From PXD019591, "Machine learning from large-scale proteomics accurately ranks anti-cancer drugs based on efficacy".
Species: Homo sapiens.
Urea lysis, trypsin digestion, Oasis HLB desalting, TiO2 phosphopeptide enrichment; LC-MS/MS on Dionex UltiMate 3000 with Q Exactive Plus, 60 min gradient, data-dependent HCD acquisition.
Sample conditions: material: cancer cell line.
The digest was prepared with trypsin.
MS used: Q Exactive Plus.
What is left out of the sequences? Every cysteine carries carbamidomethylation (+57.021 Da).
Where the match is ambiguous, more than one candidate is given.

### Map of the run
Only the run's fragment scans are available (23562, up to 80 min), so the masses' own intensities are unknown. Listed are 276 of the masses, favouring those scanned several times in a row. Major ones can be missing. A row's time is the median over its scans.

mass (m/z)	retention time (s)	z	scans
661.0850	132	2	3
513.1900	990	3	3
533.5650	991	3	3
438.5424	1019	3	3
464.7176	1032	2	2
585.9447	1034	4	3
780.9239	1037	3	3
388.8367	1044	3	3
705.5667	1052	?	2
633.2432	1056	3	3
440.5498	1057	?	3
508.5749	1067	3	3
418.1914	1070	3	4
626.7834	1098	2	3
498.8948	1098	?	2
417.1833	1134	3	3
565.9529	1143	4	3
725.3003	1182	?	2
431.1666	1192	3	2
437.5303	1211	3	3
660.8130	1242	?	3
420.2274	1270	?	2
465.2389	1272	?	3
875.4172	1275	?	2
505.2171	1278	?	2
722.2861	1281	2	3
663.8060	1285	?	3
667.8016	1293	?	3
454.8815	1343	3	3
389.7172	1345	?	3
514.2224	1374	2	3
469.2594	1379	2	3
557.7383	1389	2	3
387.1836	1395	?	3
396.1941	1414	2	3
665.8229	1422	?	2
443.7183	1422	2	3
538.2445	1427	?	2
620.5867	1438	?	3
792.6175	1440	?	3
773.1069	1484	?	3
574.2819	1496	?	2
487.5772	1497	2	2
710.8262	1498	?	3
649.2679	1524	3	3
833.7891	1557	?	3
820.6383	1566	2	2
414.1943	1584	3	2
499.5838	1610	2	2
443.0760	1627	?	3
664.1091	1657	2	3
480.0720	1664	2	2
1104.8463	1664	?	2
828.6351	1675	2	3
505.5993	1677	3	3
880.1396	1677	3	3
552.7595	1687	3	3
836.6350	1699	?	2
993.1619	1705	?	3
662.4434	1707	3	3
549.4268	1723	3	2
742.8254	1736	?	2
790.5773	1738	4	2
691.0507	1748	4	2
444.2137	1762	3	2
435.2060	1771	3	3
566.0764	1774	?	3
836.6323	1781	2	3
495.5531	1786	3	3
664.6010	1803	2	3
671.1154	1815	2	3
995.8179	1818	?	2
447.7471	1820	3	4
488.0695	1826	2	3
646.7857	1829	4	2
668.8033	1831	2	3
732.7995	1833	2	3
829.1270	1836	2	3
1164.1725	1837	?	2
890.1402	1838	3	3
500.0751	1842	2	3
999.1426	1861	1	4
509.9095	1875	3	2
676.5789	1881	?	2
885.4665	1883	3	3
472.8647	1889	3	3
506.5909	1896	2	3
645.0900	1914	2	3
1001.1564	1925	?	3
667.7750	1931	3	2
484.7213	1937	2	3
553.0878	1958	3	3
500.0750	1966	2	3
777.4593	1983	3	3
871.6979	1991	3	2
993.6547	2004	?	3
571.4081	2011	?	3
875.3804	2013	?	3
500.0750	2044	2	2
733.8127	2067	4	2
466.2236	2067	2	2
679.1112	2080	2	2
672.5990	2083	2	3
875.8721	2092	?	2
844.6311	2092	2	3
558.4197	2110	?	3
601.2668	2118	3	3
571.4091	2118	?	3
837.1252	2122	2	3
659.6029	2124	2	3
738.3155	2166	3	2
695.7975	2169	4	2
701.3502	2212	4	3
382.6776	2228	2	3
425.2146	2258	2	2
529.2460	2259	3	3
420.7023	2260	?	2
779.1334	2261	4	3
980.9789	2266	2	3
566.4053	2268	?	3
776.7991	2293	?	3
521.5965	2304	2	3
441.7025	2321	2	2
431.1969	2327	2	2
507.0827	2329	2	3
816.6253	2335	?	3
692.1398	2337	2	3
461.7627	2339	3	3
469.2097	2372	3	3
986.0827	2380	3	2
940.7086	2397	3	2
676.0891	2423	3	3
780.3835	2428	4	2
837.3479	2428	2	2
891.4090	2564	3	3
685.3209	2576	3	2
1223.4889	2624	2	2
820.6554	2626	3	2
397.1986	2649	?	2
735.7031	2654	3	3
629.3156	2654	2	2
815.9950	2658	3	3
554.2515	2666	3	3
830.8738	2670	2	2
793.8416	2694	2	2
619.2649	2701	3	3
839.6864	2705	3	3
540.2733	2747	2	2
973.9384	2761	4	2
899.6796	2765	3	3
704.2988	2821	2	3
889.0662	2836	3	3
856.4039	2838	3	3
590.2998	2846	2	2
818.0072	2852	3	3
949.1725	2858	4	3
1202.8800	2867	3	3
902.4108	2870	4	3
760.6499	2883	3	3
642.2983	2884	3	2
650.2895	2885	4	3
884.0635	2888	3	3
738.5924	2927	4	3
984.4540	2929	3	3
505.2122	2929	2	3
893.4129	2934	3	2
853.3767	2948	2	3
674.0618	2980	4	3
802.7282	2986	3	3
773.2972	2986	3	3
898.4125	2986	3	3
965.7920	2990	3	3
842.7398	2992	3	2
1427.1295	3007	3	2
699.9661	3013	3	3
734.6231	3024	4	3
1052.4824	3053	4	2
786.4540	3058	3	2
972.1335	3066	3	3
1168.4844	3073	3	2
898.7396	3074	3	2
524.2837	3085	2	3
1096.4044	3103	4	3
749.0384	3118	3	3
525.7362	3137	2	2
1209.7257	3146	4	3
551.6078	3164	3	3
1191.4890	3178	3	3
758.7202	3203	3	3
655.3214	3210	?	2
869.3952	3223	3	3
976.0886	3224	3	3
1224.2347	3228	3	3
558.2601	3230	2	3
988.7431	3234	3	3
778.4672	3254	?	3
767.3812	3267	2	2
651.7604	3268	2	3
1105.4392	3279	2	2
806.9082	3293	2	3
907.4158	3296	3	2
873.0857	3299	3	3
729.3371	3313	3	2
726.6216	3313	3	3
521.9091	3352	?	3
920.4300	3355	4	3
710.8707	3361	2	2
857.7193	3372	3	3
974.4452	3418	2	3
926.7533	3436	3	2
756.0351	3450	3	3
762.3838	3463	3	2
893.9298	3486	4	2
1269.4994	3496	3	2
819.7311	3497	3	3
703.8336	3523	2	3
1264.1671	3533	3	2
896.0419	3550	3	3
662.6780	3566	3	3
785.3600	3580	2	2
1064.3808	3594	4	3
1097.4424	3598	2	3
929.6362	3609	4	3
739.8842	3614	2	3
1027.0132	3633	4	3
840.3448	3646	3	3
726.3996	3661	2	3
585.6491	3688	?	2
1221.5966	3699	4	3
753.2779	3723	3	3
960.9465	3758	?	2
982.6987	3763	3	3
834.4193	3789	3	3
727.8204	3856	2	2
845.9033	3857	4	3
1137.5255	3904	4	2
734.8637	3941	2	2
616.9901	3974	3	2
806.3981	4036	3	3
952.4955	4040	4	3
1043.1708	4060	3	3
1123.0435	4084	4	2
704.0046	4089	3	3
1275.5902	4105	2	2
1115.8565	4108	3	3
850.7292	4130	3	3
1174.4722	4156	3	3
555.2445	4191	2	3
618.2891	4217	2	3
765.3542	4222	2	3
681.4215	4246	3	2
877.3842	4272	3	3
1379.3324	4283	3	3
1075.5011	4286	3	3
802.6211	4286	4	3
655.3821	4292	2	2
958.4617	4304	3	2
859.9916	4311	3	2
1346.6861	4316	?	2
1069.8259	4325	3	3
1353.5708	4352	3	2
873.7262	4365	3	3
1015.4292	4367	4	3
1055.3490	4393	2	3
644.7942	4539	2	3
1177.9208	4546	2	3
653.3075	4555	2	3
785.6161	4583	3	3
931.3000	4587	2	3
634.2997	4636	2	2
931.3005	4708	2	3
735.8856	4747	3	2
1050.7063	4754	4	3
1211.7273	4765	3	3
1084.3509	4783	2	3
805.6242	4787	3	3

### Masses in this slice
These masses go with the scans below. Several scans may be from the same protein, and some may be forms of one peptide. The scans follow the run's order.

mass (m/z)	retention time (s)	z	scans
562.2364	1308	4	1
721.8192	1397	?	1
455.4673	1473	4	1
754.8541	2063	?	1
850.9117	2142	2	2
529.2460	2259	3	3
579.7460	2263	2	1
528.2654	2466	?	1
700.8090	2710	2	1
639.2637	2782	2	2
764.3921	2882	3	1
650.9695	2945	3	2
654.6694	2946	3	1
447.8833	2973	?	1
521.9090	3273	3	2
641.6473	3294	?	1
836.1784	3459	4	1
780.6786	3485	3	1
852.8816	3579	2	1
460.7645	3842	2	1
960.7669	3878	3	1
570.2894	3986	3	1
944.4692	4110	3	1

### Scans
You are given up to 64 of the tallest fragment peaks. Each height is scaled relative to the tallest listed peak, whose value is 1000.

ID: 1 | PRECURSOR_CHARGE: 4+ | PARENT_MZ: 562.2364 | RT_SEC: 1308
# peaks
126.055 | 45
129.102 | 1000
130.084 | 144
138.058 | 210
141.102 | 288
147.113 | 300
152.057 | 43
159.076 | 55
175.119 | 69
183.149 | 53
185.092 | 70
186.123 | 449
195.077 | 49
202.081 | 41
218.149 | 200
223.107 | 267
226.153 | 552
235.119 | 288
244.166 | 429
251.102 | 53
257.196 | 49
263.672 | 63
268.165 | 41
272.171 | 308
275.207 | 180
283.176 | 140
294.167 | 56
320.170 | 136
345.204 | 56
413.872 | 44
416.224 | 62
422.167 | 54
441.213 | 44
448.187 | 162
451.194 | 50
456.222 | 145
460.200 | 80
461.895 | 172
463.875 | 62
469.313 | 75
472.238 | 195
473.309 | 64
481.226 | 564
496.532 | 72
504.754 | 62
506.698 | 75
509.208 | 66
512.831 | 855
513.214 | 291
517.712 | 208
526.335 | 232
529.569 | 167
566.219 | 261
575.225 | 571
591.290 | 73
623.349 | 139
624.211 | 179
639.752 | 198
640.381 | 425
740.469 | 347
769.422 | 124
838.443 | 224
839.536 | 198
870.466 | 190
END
Annotation:
147.11 y1+
244.17 y2+
469.31 y4+
526.34 y5+
263.67 y5++
640.38 y6+
769.42 y7+
870.47 y8+
235.12 b2+
624.21 b11++
129.10 y1-H2O+
130.08 y1-NH3+
226.15 y2-H2O+
623.35 y6-NH3+
345.20 b3-H2O+
460.20 b9-H3PO4++
517.71 b10-H3PO4++
575.23 b11-H3PO4++
639.75 b12-H3PO4++
283.18 int. PKG
Call: HPKGEEGS(+79.97)DDDETENGPKPK
Probability correct: 99%
Protein: RNA polymerase-associated protein CTR9 homolog (CTR9, Q6PD62)

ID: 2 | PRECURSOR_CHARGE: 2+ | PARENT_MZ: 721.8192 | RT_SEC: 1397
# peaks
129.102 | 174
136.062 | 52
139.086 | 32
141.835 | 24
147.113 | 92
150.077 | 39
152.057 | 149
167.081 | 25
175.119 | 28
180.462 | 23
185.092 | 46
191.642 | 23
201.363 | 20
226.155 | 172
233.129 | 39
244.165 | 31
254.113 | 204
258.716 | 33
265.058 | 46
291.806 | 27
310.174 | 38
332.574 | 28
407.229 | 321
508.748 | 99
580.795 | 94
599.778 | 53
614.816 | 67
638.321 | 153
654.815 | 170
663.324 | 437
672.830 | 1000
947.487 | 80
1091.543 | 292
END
Annotation:
147.11 y1+
310.17 y2+
407.23 y3+
947.49 y10+
1091.54 y12+
638.32 y14++
265.06 b2+
129.10 y1-H2O+
580.80 y13-H2O++
167.08 b2-H3PO4+
254.11 b3-H3PO4+
599.78 b14-H3PO4++
672.83 parent-H3PO4++
185.09 int. PS
226.16 int. PK
Call: S(+79.97)PSSGSGGGGPKPYK
Probability correct: 80%
Alternative assignments: SPS(+79.97)SGSGGGGPKPYK (prob. 20%)
These differ only in where the modification sits.
Protein: Zinc finger protein 777 (ZNF777, Q9ULD5)

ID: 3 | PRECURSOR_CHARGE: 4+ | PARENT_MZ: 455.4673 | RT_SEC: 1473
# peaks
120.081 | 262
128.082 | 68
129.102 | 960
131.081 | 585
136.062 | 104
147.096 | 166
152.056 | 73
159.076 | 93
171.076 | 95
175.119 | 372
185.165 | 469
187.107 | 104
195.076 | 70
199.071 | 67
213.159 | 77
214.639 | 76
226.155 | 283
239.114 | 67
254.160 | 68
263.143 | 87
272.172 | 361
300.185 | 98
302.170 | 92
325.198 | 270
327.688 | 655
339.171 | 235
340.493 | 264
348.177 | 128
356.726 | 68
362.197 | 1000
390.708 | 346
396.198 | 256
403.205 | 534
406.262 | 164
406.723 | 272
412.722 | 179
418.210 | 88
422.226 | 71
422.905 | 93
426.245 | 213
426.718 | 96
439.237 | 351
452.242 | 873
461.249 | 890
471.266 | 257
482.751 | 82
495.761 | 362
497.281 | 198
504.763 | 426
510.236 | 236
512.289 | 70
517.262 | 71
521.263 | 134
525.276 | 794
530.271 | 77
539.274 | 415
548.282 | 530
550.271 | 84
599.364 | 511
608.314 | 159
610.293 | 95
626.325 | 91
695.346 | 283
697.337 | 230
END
Annotation:
175.12 y1+
272.17 y2+
214.64 y3++
327.69 y5++
510.24 y8++
340.49 y8+++
254.16 b2+
325.20 b3+
525.28 b5+
263.14 b5++
626.33 b6+
362.20 y6-H3PO4++
412.72 y7-H3PO4++
461.25 y8-H3PO4++
504.76 y9-H3PO4++
548.28 y10-H3PO4++
608.31 b6-H2O+
695.35 b7-H2O+
348.18 b7-H2O++
497.28 a5+
Call: RPAEATSSPTS(+79.97)PERPR
Probability correct: 98%
Protein: Multiple myeloma tumor-associated protein 2 (MMTAG2, Q9BU76)

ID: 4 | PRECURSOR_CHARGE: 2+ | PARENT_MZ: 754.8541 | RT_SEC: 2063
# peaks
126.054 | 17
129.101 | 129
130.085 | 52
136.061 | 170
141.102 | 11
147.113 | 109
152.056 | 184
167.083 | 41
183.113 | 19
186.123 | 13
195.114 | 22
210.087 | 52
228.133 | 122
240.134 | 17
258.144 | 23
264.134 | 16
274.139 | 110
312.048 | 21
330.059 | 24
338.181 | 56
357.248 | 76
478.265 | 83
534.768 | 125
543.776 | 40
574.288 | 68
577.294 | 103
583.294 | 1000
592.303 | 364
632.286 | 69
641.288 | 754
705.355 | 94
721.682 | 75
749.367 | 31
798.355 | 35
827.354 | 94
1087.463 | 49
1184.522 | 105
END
Annotation:
147.11 y1+
357.25 y3+
1087.46 y11+
1184.52 y12+
641.29 y13++
228.13 b2+
129.10 y1-H2O+
130.09 y1-NH3+
543.78 y12-H3PO4++
592.30 y13-H3PO4++
632.29 y13-H2O++
Call: INPPSSGGTSSS(+79.97)PIK
Probability correct: 45%
Alternative assignments: INPPSSGGTSS(+79.97)SPIK (prob. 10%); INPPSS(+79.97)GGTSSSPIK (prob. 10%); INPPSSGGTS(+79.97)SSPIK (prob. 10%)
These differ only in where the modification sits.
Protein: POU domain, class 2, transcription factor 1 (POU2F1, P14859), if the peptide is right

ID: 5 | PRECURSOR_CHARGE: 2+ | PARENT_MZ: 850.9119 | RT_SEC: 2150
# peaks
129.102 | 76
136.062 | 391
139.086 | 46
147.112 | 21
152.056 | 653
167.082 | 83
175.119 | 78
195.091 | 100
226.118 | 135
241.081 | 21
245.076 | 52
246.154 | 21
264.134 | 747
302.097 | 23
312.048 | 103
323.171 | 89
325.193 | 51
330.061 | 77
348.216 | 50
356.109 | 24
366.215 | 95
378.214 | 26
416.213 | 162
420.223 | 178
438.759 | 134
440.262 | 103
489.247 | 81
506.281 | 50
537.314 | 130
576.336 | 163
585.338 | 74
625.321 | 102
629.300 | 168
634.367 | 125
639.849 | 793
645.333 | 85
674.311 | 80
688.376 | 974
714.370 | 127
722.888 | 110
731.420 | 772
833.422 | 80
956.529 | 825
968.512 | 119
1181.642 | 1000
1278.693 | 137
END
Annotation:
175.12 y1+
246.15 y2+
440.26 y4+
537.31 y5+
634.37 y6+
731.42 y7+
956.53 y9+
1181.64 y11+
1278.69 y12+
639.85 y12++
688.38 y13++
722.89 y14-H3PO4++
226.12 int. PQ
323.17 int. PPQ
420.22 int. PPPQ
645.33 int. PPPQPQ
Call: ASS(+79.97)PPPQPQPPPPPAR
Probability correct: 90%
Alternative assignments: AS(+79.97)SPPPQPQPPPPPAR (prob. 5%)
These differ only in where the modification sits.
Protein: Pleckstrin homology domain-containing family G member 2 (PLEKHG2, Q9H7P9)

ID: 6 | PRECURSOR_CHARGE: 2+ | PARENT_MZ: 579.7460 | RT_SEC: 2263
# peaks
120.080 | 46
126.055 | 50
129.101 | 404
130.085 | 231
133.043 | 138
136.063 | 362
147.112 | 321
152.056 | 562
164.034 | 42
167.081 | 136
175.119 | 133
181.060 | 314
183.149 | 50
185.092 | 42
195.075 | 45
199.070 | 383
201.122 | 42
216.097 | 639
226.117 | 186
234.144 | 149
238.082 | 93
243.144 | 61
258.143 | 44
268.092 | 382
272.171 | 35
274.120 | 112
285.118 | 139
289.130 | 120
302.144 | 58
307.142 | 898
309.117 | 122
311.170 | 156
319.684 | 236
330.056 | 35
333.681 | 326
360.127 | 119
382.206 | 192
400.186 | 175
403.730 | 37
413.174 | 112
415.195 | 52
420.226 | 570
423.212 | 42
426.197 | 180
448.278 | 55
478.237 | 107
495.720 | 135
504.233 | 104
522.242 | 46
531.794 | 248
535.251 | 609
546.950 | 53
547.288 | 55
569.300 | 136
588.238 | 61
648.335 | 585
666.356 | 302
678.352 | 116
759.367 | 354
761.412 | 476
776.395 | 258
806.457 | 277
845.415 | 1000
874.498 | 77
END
Annotation:
147.11 y1+
307.14 y2+
420.23 y3+
535.25 y4+
648.34 y5+
776.40 y6+
216.10 b2+
129.10 y1-H2O+
130.09 y1-NH3+
289.13 y2-H2O+
759.37 y6-NH3+
845.42 y7-H3PO4+
423.21 y7-H3PO4++
199.07 b2-NH3+
285.12 b3-H3PO4+
413.17 b4-H3PO4+
274.12 int. LC
133.04 imm C(cam)
Call: SQS(+79.97)QLDLCK
Probability correct: 99%
Protein: Iroquois-class homeodomain protein IRX-5 (IRX5, P78411)

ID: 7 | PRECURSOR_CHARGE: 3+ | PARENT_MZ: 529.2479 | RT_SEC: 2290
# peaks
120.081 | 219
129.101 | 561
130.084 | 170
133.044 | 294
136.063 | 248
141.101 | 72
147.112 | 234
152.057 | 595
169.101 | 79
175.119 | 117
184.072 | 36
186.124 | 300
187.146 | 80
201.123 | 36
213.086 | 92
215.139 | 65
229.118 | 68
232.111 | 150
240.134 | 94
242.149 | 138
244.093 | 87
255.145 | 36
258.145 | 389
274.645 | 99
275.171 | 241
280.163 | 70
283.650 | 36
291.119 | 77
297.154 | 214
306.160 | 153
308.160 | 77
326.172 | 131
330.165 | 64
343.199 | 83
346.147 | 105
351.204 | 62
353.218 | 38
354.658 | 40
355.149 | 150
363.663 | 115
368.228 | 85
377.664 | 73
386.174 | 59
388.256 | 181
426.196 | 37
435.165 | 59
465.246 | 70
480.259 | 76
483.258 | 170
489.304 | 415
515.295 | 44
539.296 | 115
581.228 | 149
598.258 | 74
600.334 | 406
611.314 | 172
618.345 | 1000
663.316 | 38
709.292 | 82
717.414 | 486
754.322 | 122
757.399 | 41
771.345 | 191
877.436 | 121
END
Annotation:
147.11 y1+
275.17 y2+
388.26 y3+
489.30 y4+
618.35 y5+
717.41 y6+
877.44 y7+
186.12 b2+
581.23 b5+
291.12 b5++
709.29 b6+
355.15 b6++
435.17 b7++
129.10 y1-H2O+
130.08 y1-NH3+
258.15 y2-NH3+
600.33 y5-H2O+
255.15 b3-H3PO4+
368.23 b4-H3PO4+
483.26 b5-H3PO4+
611.31 b6-H3PO4+
306.16 b6-H3PO4++
346.15 b6-H2O++
771.35 b7-H3PO4+
386.17 b7-H3PO4++
187.15 int. TL-CO
201.12 int. LD-CO
215.14 int. TL
229.12 int. LD
242.15 int. LQ
244.09 int. DQ
330.17 int. VET
343.20 int. TLQ
133.04 imm C(cam)
Call: GKS(+79.97)LDQCVETLQK
Probability correct: 99%
Protein: Zinc finger CCCH-type with G patch domain-containing protein (ZGPAT, Q8N5A5)

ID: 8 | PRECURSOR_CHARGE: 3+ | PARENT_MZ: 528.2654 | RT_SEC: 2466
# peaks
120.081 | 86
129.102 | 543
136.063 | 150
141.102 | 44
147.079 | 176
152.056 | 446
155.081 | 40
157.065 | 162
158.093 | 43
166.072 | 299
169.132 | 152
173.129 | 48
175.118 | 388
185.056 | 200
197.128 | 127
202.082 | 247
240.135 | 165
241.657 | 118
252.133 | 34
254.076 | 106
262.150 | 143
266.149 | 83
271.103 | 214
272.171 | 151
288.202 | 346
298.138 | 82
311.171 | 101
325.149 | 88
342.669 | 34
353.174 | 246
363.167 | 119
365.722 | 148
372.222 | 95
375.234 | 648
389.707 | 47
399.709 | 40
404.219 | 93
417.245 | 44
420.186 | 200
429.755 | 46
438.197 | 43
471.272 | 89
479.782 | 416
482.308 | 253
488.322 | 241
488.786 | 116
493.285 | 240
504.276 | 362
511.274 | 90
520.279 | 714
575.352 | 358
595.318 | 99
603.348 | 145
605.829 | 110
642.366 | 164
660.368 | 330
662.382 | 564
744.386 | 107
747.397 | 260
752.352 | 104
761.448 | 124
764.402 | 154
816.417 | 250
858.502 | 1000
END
Annotation:
175.12 y1+
262.15 y2+
375.23 y3+
488.32 y4+
575.35 y5+
662.38 y6+
761.45 y7+
858.50 y8+
429.76 y8++
202.08 b2+
158.09 y1-NH3+
372.22 y7-H2O++
642.37 y12-H3PO4++
185.06 b2-NH3+
271.10 b3-H3PO4+
Call: SNS(+79.97)VEKPVSSILSR
Probability correct: 99%
Protein: Ena/VASP-like protein (EVL, Q9UI08)

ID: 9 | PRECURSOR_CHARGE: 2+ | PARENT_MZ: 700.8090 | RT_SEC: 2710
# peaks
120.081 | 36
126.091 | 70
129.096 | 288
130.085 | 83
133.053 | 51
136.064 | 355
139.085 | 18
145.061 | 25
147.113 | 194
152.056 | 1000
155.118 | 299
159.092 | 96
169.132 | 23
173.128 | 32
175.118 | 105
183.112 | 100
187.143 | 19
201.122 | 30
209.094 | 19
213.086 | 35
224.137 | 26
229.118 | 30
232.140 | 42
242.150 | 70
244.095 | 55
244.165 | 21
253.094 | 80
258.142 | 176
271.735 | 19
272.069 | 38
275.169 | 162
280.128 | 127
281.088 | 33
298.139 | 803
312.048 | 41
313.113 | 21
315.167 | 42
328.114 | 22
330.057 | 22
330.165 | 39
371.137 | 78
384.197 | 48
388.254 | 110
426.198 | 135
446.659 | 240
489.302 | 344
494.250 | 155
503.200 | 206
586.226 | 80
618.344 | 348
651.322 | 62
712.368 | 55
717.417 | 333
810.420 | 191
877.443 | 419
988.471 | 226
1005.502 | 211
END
Relative to scan 7, the neutral mass is about 185.12 Da lighter. Shared peaks include that scan's y1+, y2+, y3+, y4+, y5+, y6+ and y7+.
Annotation:
147.11 y1+
275.17 y2+
388.25 y3+
489.30 y4+
618.34 y5+
717.42 y6+
877.44 y7+
1005.50 y8+
281.09 b2+
130.09 y1-NH3+
258.14 y2-NH3+
988.47 y8-NH3+
494.25 y8-H2O++
183.11 b2-H3PO4+
298.14 b3-H3PO4+
426.20 b4-H3PO4+
586.23 b5-H3PO4+
253.09 a2+
201.12 int. LD-CO
229.12 int. LD
242.15 int. LQ
244.10 int. DQ
330.17 int. VET
Call: S(+79.97)LDQCVETLQK
Probability correct: 99%
Protein: Zinc finger CCCH-type with G patch domain-containing protein (ZGPAT, Q8N5A5)

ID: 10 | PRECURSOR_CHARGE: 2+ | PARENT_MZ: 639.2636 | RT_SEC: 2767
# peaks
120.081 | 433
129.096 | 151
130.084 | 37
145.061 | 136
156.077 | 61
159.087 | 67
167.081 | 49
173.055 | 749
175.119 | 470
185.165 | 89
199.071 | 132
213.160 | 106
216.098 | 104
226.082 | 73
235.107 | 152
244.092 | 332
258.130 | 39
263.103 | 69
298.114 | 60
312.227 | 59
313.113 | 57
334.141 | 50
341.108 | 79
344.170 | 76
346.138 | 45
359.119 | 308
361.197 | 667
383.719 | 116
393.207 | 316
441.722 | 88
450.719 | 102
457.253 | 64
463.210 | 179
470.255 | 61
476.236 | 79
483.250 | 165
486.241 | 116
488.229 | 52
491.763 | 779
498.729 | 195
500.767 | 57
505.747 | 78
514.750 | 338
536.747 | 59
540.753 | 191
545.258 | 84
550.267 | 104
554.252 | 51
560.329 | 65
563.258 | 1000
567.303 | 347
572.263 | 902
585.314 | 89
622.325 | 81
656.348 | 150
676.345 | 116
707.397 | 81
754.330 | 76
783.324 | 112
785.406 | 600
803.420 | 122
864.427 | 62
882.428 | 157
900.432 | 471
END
Annotation: none
Call: unidentified

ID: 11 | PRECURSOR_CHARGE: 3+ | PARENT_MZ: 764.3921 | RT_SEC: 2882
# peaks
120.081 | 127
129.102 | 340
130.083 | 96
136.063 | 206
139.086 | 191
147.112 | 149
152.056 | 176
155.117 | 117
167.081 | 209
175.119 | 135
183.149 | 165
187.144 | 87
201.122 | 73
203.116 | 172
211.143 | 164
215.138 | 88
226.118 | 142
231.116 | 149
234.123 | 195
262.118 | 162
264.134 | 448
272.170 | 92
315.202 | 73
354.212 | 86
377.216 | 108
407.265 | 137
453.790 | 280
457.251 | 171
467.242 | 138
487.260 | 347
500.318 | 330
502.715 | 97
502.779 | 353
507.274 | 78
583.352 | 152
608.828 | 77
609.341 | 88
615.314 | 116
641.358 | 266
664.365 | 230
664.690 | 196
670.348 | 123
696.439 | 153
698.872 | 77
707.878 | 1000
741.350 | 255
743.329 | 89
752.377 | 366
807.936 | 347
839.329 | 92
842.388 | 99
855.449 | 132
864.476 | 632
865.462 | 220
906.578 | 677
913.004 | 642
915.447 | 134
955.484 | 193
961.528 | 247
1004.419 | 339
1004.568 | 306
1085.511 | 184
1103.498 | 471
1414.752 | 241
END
Annotation:
175.12 y1+
487.26 y5+
615.31 y6+
752.38 y7+
865.46 y8+
608.83 y11++
1414.75 y13+
707.88 y13++
807.94 y15++
864.48 y16++
913.00 y17++
961.53 y18++
641.36 y18+++
698.87 y13-H2O++
226.12 int. PAG
Call: TTS(+79.97)PPLSIPTTHLIHQPAGSR
Probability correct: 40%
Alternative assignments: T(+79.97)TSPPLSIPTTHLIHQPAGSR (prob. 35%); TT(+79.97)SPPLSIPTTHLIHQPAGSR (prob. 20%)
These differ only in where the modification sits.
Protein: Rho GTPase-activating protein 21 (ARHGAP21, Q5T5U3)

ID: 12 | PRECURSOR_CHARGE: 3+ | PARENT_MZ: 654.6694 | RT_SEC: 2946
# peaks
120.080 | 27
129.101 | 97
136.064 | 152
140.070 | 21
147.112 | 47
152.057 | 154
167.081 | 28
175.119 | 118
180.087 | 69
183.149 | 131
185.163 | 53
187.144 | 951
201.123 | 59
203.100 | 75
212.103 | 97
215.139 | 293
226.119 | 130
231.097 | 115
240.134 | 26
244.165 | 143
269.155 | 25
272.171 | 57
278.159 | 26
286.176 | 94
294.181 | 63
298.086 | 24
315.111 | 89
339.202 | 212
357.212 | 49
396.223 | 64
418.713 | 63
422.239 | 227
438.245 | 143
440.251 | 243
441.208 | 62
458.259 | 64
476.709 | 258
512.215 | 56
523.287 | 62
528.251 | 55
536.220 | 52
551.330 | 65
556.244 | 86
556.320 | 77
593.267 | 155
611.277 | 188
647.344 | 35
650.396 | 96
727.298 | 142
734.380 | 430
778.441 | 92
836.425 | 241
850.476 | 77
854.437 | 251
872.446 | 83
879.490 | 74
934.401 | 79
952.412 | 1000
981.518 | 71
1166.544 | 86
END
Annotation:
147.11 y1+
244.17 y2+
512.22 y4+
727.30 y6+
952.41 y8+
476.71 y8++
1166.54 y10+
215.14 b2+
286.18 b3+
357.21 b4+
458.26 b5+
129.10 y1-H2O+
854.44 y8-H3PO4+
934.40 y8-H2O+
339.20 b4-H2O+
440.25 b5-H2O+
778.44 b8-H2O+
879.49 b9-H2O+
187.14 a2+
226.12 int. PQ
441.21 int. PQSQ
Call: TIAATPIQTLPQSQST(+79.97)PK
Probability correct: 60%
Alternative assignments: TIAATPIQTLPQSQS(+79.97)TPK (prob. 35%)
These differ only in where the modification sits.
Protein: POU domain, class 2, transcription factor 1 (POU2F1, P14859)

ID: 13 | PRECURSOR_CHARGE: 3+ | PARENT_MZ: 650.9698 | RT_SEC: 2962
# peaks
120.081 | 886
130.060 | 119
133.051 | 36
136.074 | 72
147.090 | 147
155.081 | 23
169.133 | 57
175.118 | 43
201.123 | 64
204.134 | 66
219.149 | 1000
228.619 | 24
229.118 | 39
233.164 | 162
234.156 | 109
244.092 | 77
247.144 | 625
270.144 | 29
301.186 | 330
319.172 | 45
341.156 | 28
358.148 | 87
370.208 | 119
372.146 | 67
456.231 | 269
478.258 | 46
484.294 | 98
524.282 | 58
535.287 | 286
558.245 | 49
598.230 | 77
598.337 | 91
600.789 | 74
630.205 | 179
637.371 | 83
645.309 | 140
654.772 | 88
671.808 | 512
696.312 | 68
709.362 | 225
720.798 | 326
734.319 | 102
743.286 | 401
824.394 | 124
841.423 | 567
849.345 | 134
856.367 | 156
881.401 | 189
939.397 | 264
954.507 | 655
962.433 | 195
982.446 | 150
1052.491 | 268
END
Annotation:
535.29 y5+
709.36 y7+
881.40 y9+
982.45 y10+
630.21 b6+
743.29 b7+
372.15 b7++
856.37 b8+
645.31 b7-H3PO4+
1052.49 b10-H2O+
120.08 imm F
Call: HGS(+79.97)GPNIILTGDSSPGFSK
Probability correct: 90%
Protein: CREB-regulated transcription coactivator 2 (CRTC2, Q53ET0)

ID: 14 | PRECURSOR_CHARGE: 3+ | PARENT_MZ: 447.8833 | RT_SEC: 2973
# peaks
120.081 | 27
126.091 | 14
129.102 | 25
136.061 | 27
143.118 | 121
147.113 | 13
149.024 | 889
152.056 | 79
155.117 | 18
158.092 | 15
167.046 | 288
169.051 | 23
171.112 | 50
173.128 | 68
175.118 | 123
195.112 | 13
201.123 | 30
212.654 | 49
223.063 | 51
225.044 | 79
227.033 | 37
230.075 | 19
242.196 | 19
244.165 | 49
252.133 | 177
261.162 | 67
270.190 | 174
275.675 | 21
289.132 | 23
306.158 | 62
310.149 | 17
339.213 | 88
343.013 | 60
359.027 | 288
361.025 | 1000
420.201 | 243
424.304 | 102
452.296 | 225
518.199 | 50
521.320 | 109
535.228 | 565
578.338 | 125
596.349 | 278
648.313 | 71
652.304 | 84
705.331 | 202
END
Annotation:
175.12 y1+
306.16 y2+
420.20 y3+
535.23 y4+
648.31 y5+
705.33 y6+
270.19 b2+
158.09 y1-NH3+
289.13 y2-NH3+
518.20 y4-NH3+
339.21 b3-H3PO4+
452.30 b4-H3PO4+
310.15 b5-H2O++
596.35 b6-H3PO4+
242.20 a2+
Call: RIS(+79.97)LSGLDNMR
Probability correct: 95%
Protein: GRB2-associated-binding protein 3 (GAB3, Q8WWW8)

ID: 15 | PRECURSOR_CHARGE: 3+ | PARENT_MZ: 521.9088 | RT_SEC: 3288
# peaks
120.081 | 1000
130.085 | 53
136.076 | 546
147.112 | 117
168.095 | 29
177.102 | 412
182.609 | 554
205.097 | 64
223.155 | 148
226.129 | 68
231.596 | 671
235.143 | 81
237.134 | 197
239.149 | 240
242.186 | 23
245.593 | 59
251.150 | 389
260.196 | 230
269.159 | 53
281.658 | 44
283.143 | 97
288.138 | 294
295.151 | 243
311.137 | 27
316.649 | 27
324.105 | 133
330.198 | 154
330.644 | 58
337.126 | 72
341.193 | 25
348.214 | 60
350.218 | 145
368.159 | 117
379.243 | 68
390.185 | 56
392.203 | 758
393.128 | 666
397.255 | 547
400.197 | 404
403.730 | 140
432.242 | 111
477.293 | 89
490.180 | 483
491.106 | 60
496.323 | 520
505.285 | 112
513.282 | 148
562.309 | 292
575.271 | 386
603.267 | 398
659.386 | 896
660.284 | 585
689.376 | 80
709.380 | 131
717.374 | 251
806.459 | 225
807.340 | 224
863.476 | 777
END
Annotation:
147.11 y1+
260.20 y2+
397.26 y3+
496.32 y4+
659.39 y5+
330.20 y5++
806.46 y6+
403.73 y6++
863.48 y7+
432.24 y7++
324.11 b2+
491.11 b3+
130.09 y1-NH3+
242.19 y2-H2O+
379.24 y3-H2O+
226.13 b2-H3PO4+
393.13 b3-H3PO4+
490.18 b4-H3PO4+
245.59 b4-H3PO4++
603.27 b5-H3PO4+
660.28 b6-H3PO4+
330.64 b6-H3PO4++
177.10 int. GF-CO
205.10 int. GF
223.16 int. HL-CO
237.13 int. VH
251.15 int. HL
283.14 int. FY-CO
311.14 int. FY
350.22 int. VHL
368.16 int. GFY
400.20 int. YVH
513.28 int. YVHL
120.08 imm F
136.08 imm Y
Call: S(+79.97)RS(+79.97)PLGFYVHLK
Probability correct: 99%
Protein: RNA-binding protein 12B (RBM12B, Q8IXT5)

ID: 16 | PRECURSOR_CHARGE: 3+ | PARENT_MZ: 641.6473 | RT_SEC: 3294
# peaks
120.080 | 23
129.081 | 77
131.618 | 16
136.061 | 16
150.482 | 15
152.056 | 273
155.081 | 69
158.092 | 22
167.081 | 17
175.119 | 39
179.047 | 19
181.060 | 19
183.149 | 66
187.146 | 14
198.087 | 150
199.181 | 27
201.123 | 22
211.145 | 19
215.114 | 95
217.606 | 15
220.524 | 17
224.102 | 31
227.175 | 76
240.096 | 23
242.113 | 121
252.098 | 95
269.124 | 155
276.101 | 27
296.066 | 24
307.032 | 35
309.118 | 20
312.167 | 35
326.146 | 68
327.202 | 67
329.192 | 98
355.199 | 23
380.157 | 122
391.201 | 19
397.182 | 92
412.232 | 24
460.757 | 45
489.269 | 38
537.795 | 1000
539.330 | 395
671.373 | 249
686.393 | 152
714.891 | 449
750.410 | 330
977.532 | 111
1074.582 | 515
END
Annotation:
175.12 y1+
329.19 y3+
539.33 y5+
686.39 y6+
412.23 y7++
460.76 y8++
977.53 y9+
489.27 y9++
1074.58 y10+
537.80 y10++
671.37 y13++
714.89 y14++
750.41 y15++
296.07 b3+
158.09 y1-NH3+
215.11 y2-NH3+
312.17 y3-NH3+
198.09 b3-H3PO4+
326.15 b4-H3PO4+
397.18 b5-H3PO4+
155.08 int. GP
183.15 int. PL-CO
211.15 int. PL
224.10 int. SGP-H2O
242.11 int. SGP
355.20 int. SGPL
120.08 imm F
Call: GAS(+79.97)QASGPLPGPHFPLPGR
Probability correct: 99%
Protein: Thyroid receptor-interacting protein 6 (TRIP6, Q15654)

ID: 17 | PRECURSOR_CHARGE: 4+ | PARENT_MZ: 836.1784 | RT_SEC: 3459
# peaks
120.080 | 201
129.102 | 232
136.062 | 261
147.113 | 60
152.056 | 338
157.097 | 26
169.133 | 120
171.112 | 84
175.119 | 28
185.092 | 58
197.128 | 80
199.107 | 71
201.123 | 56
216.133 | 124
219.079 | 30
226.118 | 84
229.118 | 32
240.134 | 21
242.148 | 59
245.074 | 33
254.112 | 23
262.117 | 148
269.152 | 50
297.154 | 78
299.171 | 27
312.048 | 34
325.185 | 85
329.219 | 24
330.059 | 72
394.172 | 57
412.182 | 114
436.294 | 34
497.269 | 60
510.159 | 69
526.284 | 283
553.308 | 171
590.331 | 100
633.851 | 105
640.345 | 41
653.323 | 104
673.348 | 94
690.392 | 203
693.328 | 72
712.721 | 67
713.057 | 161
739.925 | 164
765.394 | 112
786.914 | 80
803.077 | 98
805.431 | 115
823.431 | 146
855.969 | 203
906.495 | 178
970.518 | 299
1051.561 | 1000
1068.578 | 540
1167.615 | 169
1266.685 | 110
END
Annotation:
175.12 y1+
640.35 y6+
1051.56 y11+
526.28 y11++
590.33 y12++
1266.69 y13+
633.85 y13++
690.39 y14++
739.93 y15++
805.43 y16++
855.97 y17++
906.50 y18++
970.52 y19++
1068.58 y21++
712.72 y21+++
1167.62 y23++
510.16 b5+
297.15 b4-H3PO4+
412.18 b5-H3PO4+
653.32 b7-H3PO4+
823.43 b9-H3PO4+
157.10 int. SP-CO
169.13 int. PV-CO
171.11 int. GL
185.09 int. SP
197.13 int. PV
199.11 int. PT
201.12 int. LS
216.13 int. SK
229.12 int. LD
242.15 int. IQ
299.17 int. IQG
325.19 int. PVQ
329.22 int. LSK
713.06 y21+++ isotope
Call: GGS(+79.97)LDIQGLSPTPVQTTMVLSKPGGSLASHVAR
Probability correct: 95%
Protein: Pleckstrin homology domain-containing family G member 2 (PLEKHG2, Q9H7P9)

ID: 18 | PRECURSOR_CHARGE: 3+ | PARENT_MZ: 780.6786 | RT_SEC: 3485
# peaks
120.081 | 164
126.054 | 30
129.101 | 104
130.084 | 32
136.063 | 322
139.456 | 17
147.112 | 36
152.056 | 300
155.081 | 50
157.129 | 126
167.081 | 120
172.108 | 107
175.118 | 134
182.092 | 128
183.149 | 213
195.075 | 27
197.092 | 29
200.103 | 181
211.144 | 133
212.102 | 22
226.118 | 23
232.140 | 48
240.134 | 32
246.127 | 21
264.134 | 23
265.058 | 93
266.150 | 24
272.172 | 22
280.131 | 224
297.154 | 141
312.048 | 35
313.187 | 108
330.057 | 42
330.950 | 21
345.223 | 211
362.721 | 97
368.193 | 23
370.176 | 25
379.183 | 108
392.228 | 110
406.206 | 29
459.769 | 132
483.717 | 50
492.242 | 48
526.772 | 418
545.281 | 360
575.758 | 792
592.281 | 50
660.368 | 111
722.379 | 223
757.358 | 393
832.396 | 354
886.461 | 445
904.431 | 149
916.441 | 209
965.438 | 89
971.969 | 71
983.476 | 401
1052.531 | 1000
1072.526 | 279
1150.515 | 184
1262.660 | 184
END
Annotation:
175.12 y1+
545.28 y4+
757.36 y6+
379.18 y6++
904.43 y7+
1072.53 y9+
313.19 b3+
370.18 y6-H2O++
832.40 y15-H3PO4++
965.44 y17-H3PO4++
120.08 imm F
Call: IAQVS(+79.97)PGPRDS(+79.97)PAFPDSPWR
Probability correct: 90%
Protein: Inner centromere protein (INCENP, Q9NQS7)

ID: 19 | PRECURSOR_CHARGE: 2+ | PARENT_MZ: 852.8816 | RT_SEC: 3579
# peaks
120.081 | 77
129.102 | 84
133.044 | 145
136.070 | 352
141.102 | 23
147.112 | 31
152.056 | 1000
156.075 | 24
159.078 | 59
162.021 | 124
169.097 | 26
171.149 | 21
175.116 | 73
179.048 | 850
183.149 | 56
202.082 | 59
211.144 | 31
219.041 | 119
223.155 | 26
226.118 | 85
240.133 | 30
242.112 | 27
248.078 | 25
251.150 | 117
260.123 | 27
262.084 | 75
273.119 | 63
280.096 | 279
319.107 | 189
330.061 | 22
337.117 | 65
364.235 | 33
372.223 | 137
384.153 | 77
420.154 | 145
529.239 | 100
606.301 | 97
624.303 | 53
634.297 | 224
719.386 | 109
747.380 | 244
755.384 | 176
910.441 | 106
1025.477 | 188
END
Annotation:
179.05 y1+
280.10 y2+
337.12 y3+
384.15 b3+
634.30 b5+
747.38 b6+
910.44 b7+
1025.48 b8+
262.08 y2-H2O+
319.11 y3-H2O+
420.15 y4-H2O+
606.30 a5+
719.39 a6+
159.08 int. TG
223.16 int. IH-CO
242.11 int. TGT-H2O
251.15 int. IH
260.12 int. TGT
364.24 int. IHL
529.24 int. HLYD
133.04 imm C(cam)
Call: YGYIHLYDLETGTC
Probability correct: 99%
Protein: Clathrin heavy chain 1 (CLTC, Q00610)

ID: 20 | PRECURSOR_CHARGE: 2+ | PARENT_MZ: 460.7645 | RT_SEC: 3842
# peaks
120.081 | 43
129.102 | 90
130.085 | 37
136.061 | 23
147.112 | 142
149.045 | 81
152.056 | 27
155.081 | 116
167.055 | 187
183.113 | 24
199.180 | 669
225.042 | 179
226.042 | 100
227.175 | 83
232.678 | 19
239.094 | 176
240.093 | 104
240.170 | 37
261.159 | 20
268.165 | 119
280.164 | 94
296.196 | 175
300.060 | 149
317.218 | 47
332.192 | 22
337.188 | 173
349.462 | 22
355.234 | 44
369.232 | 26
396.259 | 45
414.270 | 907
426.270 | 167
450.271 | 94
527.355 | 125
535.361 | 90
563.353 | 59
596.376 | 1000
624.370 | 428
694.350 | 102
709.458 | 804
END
Annotation:
147.11 y1+
317.22 y3+
414.27 y4+
527.36 y5+
694.35 y6+
227.18 b2+
129.10 y1-H2O+
130.09 y1-NH3+
396.26 y4-H2O+
596.38 y6-H3PO4+
709.46 y7-H3PO4+
355.23 y7-H3PO4++
296.20 b3-H3PO4+
563.35 b6-H3PO4+
199.18 a2+
155.08 int. PG
268.17 int. LPG
Call: LLS(+79.97)LPGLK
Probability correct: 99%
Protein: TBC1 domain family member 10B (TBC1D10B, Q4KMP7)

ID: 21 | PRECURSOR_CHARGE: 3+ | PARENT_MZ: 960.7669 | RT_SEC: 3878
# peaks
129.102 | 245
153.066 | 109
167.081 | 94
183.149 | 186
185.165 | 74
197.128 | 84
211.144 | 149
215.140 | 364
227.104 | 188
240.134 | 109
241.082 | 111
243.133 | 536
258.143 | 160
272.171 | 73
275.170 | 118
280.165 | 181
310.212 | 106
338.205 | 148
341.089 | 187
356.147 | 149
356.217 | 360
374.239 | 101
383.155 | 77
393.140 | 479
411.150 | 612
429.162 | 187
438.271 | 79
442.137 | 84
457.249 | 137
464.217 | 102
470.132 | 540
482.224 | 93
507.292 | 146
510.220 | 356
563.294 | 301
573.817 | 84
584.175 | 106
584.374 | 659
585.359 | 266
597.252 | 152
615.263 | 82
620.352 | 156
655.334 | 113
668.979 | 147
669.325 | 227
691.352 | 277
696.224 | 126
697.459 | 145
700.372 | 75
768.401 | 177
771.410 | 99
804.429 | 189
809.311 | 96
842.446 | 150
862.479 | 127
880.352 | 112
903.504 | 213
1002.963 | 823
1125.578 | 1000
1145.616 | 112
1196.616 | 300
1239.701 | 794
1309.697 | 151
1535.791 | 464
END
Annotation:
457.25 y4+
700.37 y6+
771.41 y7+
842.45 y8+
1125.58 y10+
563.29 y10++
1196.62 y11+
1309.70 y12+
1535.79 y14+
768.40 y14++
1002.96 y17++
241.08 b2+
429.16 b4+
615.26 b6+
411.15 b4-H2O+
510.22 b5-H2O+
597.25 b6-H2O+
356.15 int. EPE
470.13 int. PY(+79.97)E
584.18 int. NPY(+79.97)E
696.22 int. PY(+79.97)EPE
809.31 int. PY(+79.97)EPEL
Call: (-17.03)-QESTVSFNPY(+79.97)EPELAPWAADKGPQR
Probability correct: 99%
Protein: Tyrosine-protein kinase SYK (SYK, P43405)

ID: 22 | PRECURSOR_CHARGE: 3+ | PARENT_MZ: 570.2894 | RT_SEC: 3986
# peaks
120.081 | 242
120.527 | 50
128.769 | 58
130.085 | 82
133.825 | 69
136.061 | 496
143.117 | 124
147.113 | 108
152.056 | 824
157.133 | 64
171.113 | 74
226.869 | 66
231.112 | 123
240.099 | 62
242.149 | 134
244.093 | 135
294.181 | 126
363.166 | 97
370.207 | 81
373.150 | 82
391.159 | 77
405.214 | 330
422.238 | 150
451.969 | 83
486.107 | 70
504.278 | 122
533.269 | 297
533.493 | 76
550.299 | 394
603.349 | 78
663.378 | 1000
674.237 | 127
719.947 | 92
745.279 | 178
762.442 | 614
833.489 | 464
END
Annotation:
147.11 y1+
294.18 y2+
422.24 y3+
550.30 y4+
663.38 y5+
762.44 y6+
833.49 y7+
391.16 b3+
130.09 y1-NH3+
405.21 y3-NH3+
533.27 y4-NH3+
373.15 b3-H2O+
674.24 b6-H2O+
745.28 b7-H2O+
363.17 a3+
143.12 int. AV-CO
171.11 int. AV
242.15 int. LQ
244.09 int. NE
370.21 int. LQQ
120.08 imm F
Call: EFNEDGALAVLQQFK
Probability correct: 99%
Protein: Heterogeneous nuclear ribonucleoprotein Q (SYNCRIP, O60506)

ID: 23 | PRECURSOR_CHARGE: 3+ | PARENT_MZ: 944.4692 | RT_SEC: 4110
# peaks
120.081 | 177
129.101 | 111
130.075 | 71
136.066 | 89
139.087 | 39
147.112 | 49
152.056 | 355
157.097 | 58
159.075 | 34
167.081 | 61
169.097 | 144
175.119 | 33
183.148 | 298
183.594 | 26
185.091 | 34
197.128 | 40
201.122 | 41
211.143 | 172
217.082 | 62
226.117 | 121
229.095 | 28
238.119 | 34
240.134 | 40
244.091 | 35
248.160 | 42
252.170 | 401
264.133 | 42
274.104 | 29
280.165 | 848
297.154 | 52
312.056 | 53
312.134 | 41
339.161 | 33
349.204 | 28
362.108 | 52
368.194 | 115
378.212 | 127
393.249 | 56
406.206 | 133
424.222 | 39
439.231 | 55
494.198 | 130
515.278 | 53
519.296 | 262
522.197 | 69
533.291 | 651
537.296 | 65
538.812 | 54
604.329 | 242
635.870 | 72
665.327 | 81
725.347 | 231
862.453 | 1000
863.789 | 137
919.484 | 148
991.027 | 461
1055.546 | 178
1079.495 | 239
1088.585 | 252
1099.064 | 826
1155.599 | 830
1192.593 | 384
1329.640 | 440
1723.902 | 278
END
Annotation:
147.11 y1+
248.16 y2+
349.20 y3+
533.29 y5+
604.33 y6+
919.48 y9+
1079.50 y10+
1192.59 y11+
1329.64 y12+
665.33 y12++
1723.90 y16+
862.45 y16++
991.03 y19++
1055.55 y20++
1099.06 y21++
1155.60 y22++
312.06 b3+
522.20 b5+
129.10 y1-H2O+
515.28 y5-H2O+
424.22 b5-H3PO4+
537.30 b6-H3PO4+
494.20 a5+
157.10 int. PS-CO
167.08 int. PS-H2O
169.10 int. PA
183.15 int. PI-CO
185.09 int. PS
201.12 int. LS
211.14 int. PI
217.08 int. SE
274.10 int. SEG
Call: GSS(+79.97)PILSEGSLPALLHLCSEVAPSTTK
Probability correct: 80%
Alternative assignments: GS(+79.97)SPILSEGSLPALLHLCSEVAPSTTK (prob. 20%)
These differ only in where the modification sits.
Protein: Zinc finger protein 469 (ZNF469, Q96JG9)

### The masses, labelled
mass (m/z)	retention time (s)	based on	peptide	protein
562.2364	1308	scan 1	HPKGEEGS(+79.97)DDDETENGPKPK	CTR9
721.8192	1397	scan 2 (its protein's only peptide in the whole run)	S(+79.97)PSSGSGGGGPKPYK (site uncertain)	ZNF777 (rests on one peptide)
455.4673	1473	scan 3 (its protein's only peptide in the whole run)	RPAEATSSPTS(+79.97)PERPR	MMTAG2 (rests on one peptide)
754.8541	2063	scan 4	INPPSSGGTSSS(+79.97)PIK (only a guess)	POU2F1, if the peptide is right
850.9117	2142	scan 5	ASS(+79.97)PPPQPQPPPPPAR (site uncertain)	PLEKHG2
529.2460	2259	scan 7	GKS(+79.97)LDQCVETLQK	ZGPAT
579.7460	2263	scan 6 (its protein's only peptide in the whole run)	SQS(+79.97)QLDLCK	IRX5 (rests on one peptide)
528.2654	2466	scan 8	SNS(+79.97)VEKPVSSILSR	EVL
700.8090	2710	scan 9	S(+79.97)LDQCVETLQK	ZGPAT
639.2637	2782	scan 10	unlabelled	-
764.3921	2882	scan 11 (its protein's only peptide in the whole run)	TTS(+79.97)PPLSIPTTHLIHQPAGSR (site uncertain)	ARHGAP21 (rests on one peptide)
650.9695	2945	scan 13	HGS(+79.97)GPNIILTGDSSPGFSK	CRTC2
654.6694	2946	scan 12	TIAATPIQTLPQSQST(+79.97)PK (site uncertain)	POU2F1
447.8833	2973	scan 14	RIS(+79.97)LSGLDNMR	GAB3
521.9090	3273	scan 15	S(+79.97)RS(+79.97)PLGFYVHLK	RBM12B
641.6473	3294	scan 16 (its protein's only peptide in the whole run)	GAS(+79.97)QASGPLPGPHFPLPGR	TRIP6 (rests on one peptide)
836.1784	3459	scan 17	GGS(+79.97)LDIQGLSPTPVQTTMVLSKPGGSLASHVAR	PLEKHG2
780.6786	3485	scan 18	IAQVS(+79.97)PGPRDS(+79.97)PAFPDSPWR	INCENP
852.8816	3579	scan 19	YGYIHLYDLETGTC	CLTC
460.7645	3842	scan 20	LLS(+79.97)LPGLK	TBC1D10B
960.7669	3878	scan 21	(-17.03)-QESTVSFNPY(+79.97)EPELAPWAADKGPQR	SYK
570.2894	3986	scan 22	EFNEDGALAVLQQFK	SYNCRIP
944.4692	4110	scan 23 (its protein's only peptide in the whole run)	GSS(+79.97)PILSEGSLPALLHLCSEVAPSTTK (site uncertain)	ZNF469 (rests on one peptide)

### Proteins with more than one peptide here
- Scans 5 and 17: 2 peptides of Pleckstrin homology domain-containing family G member 2 (PLEKHG2, Q9H7P9). These scans cover residues 1218-1250 and 1316-1331 of its 1386 residues.
- Scans 7 and 9: 2 peptides of Zinc finger CCCH-type with G patch domain-containing protein (ZGPAT, Q8N5A5). These scans cover residues 371-383 of its 531 residues.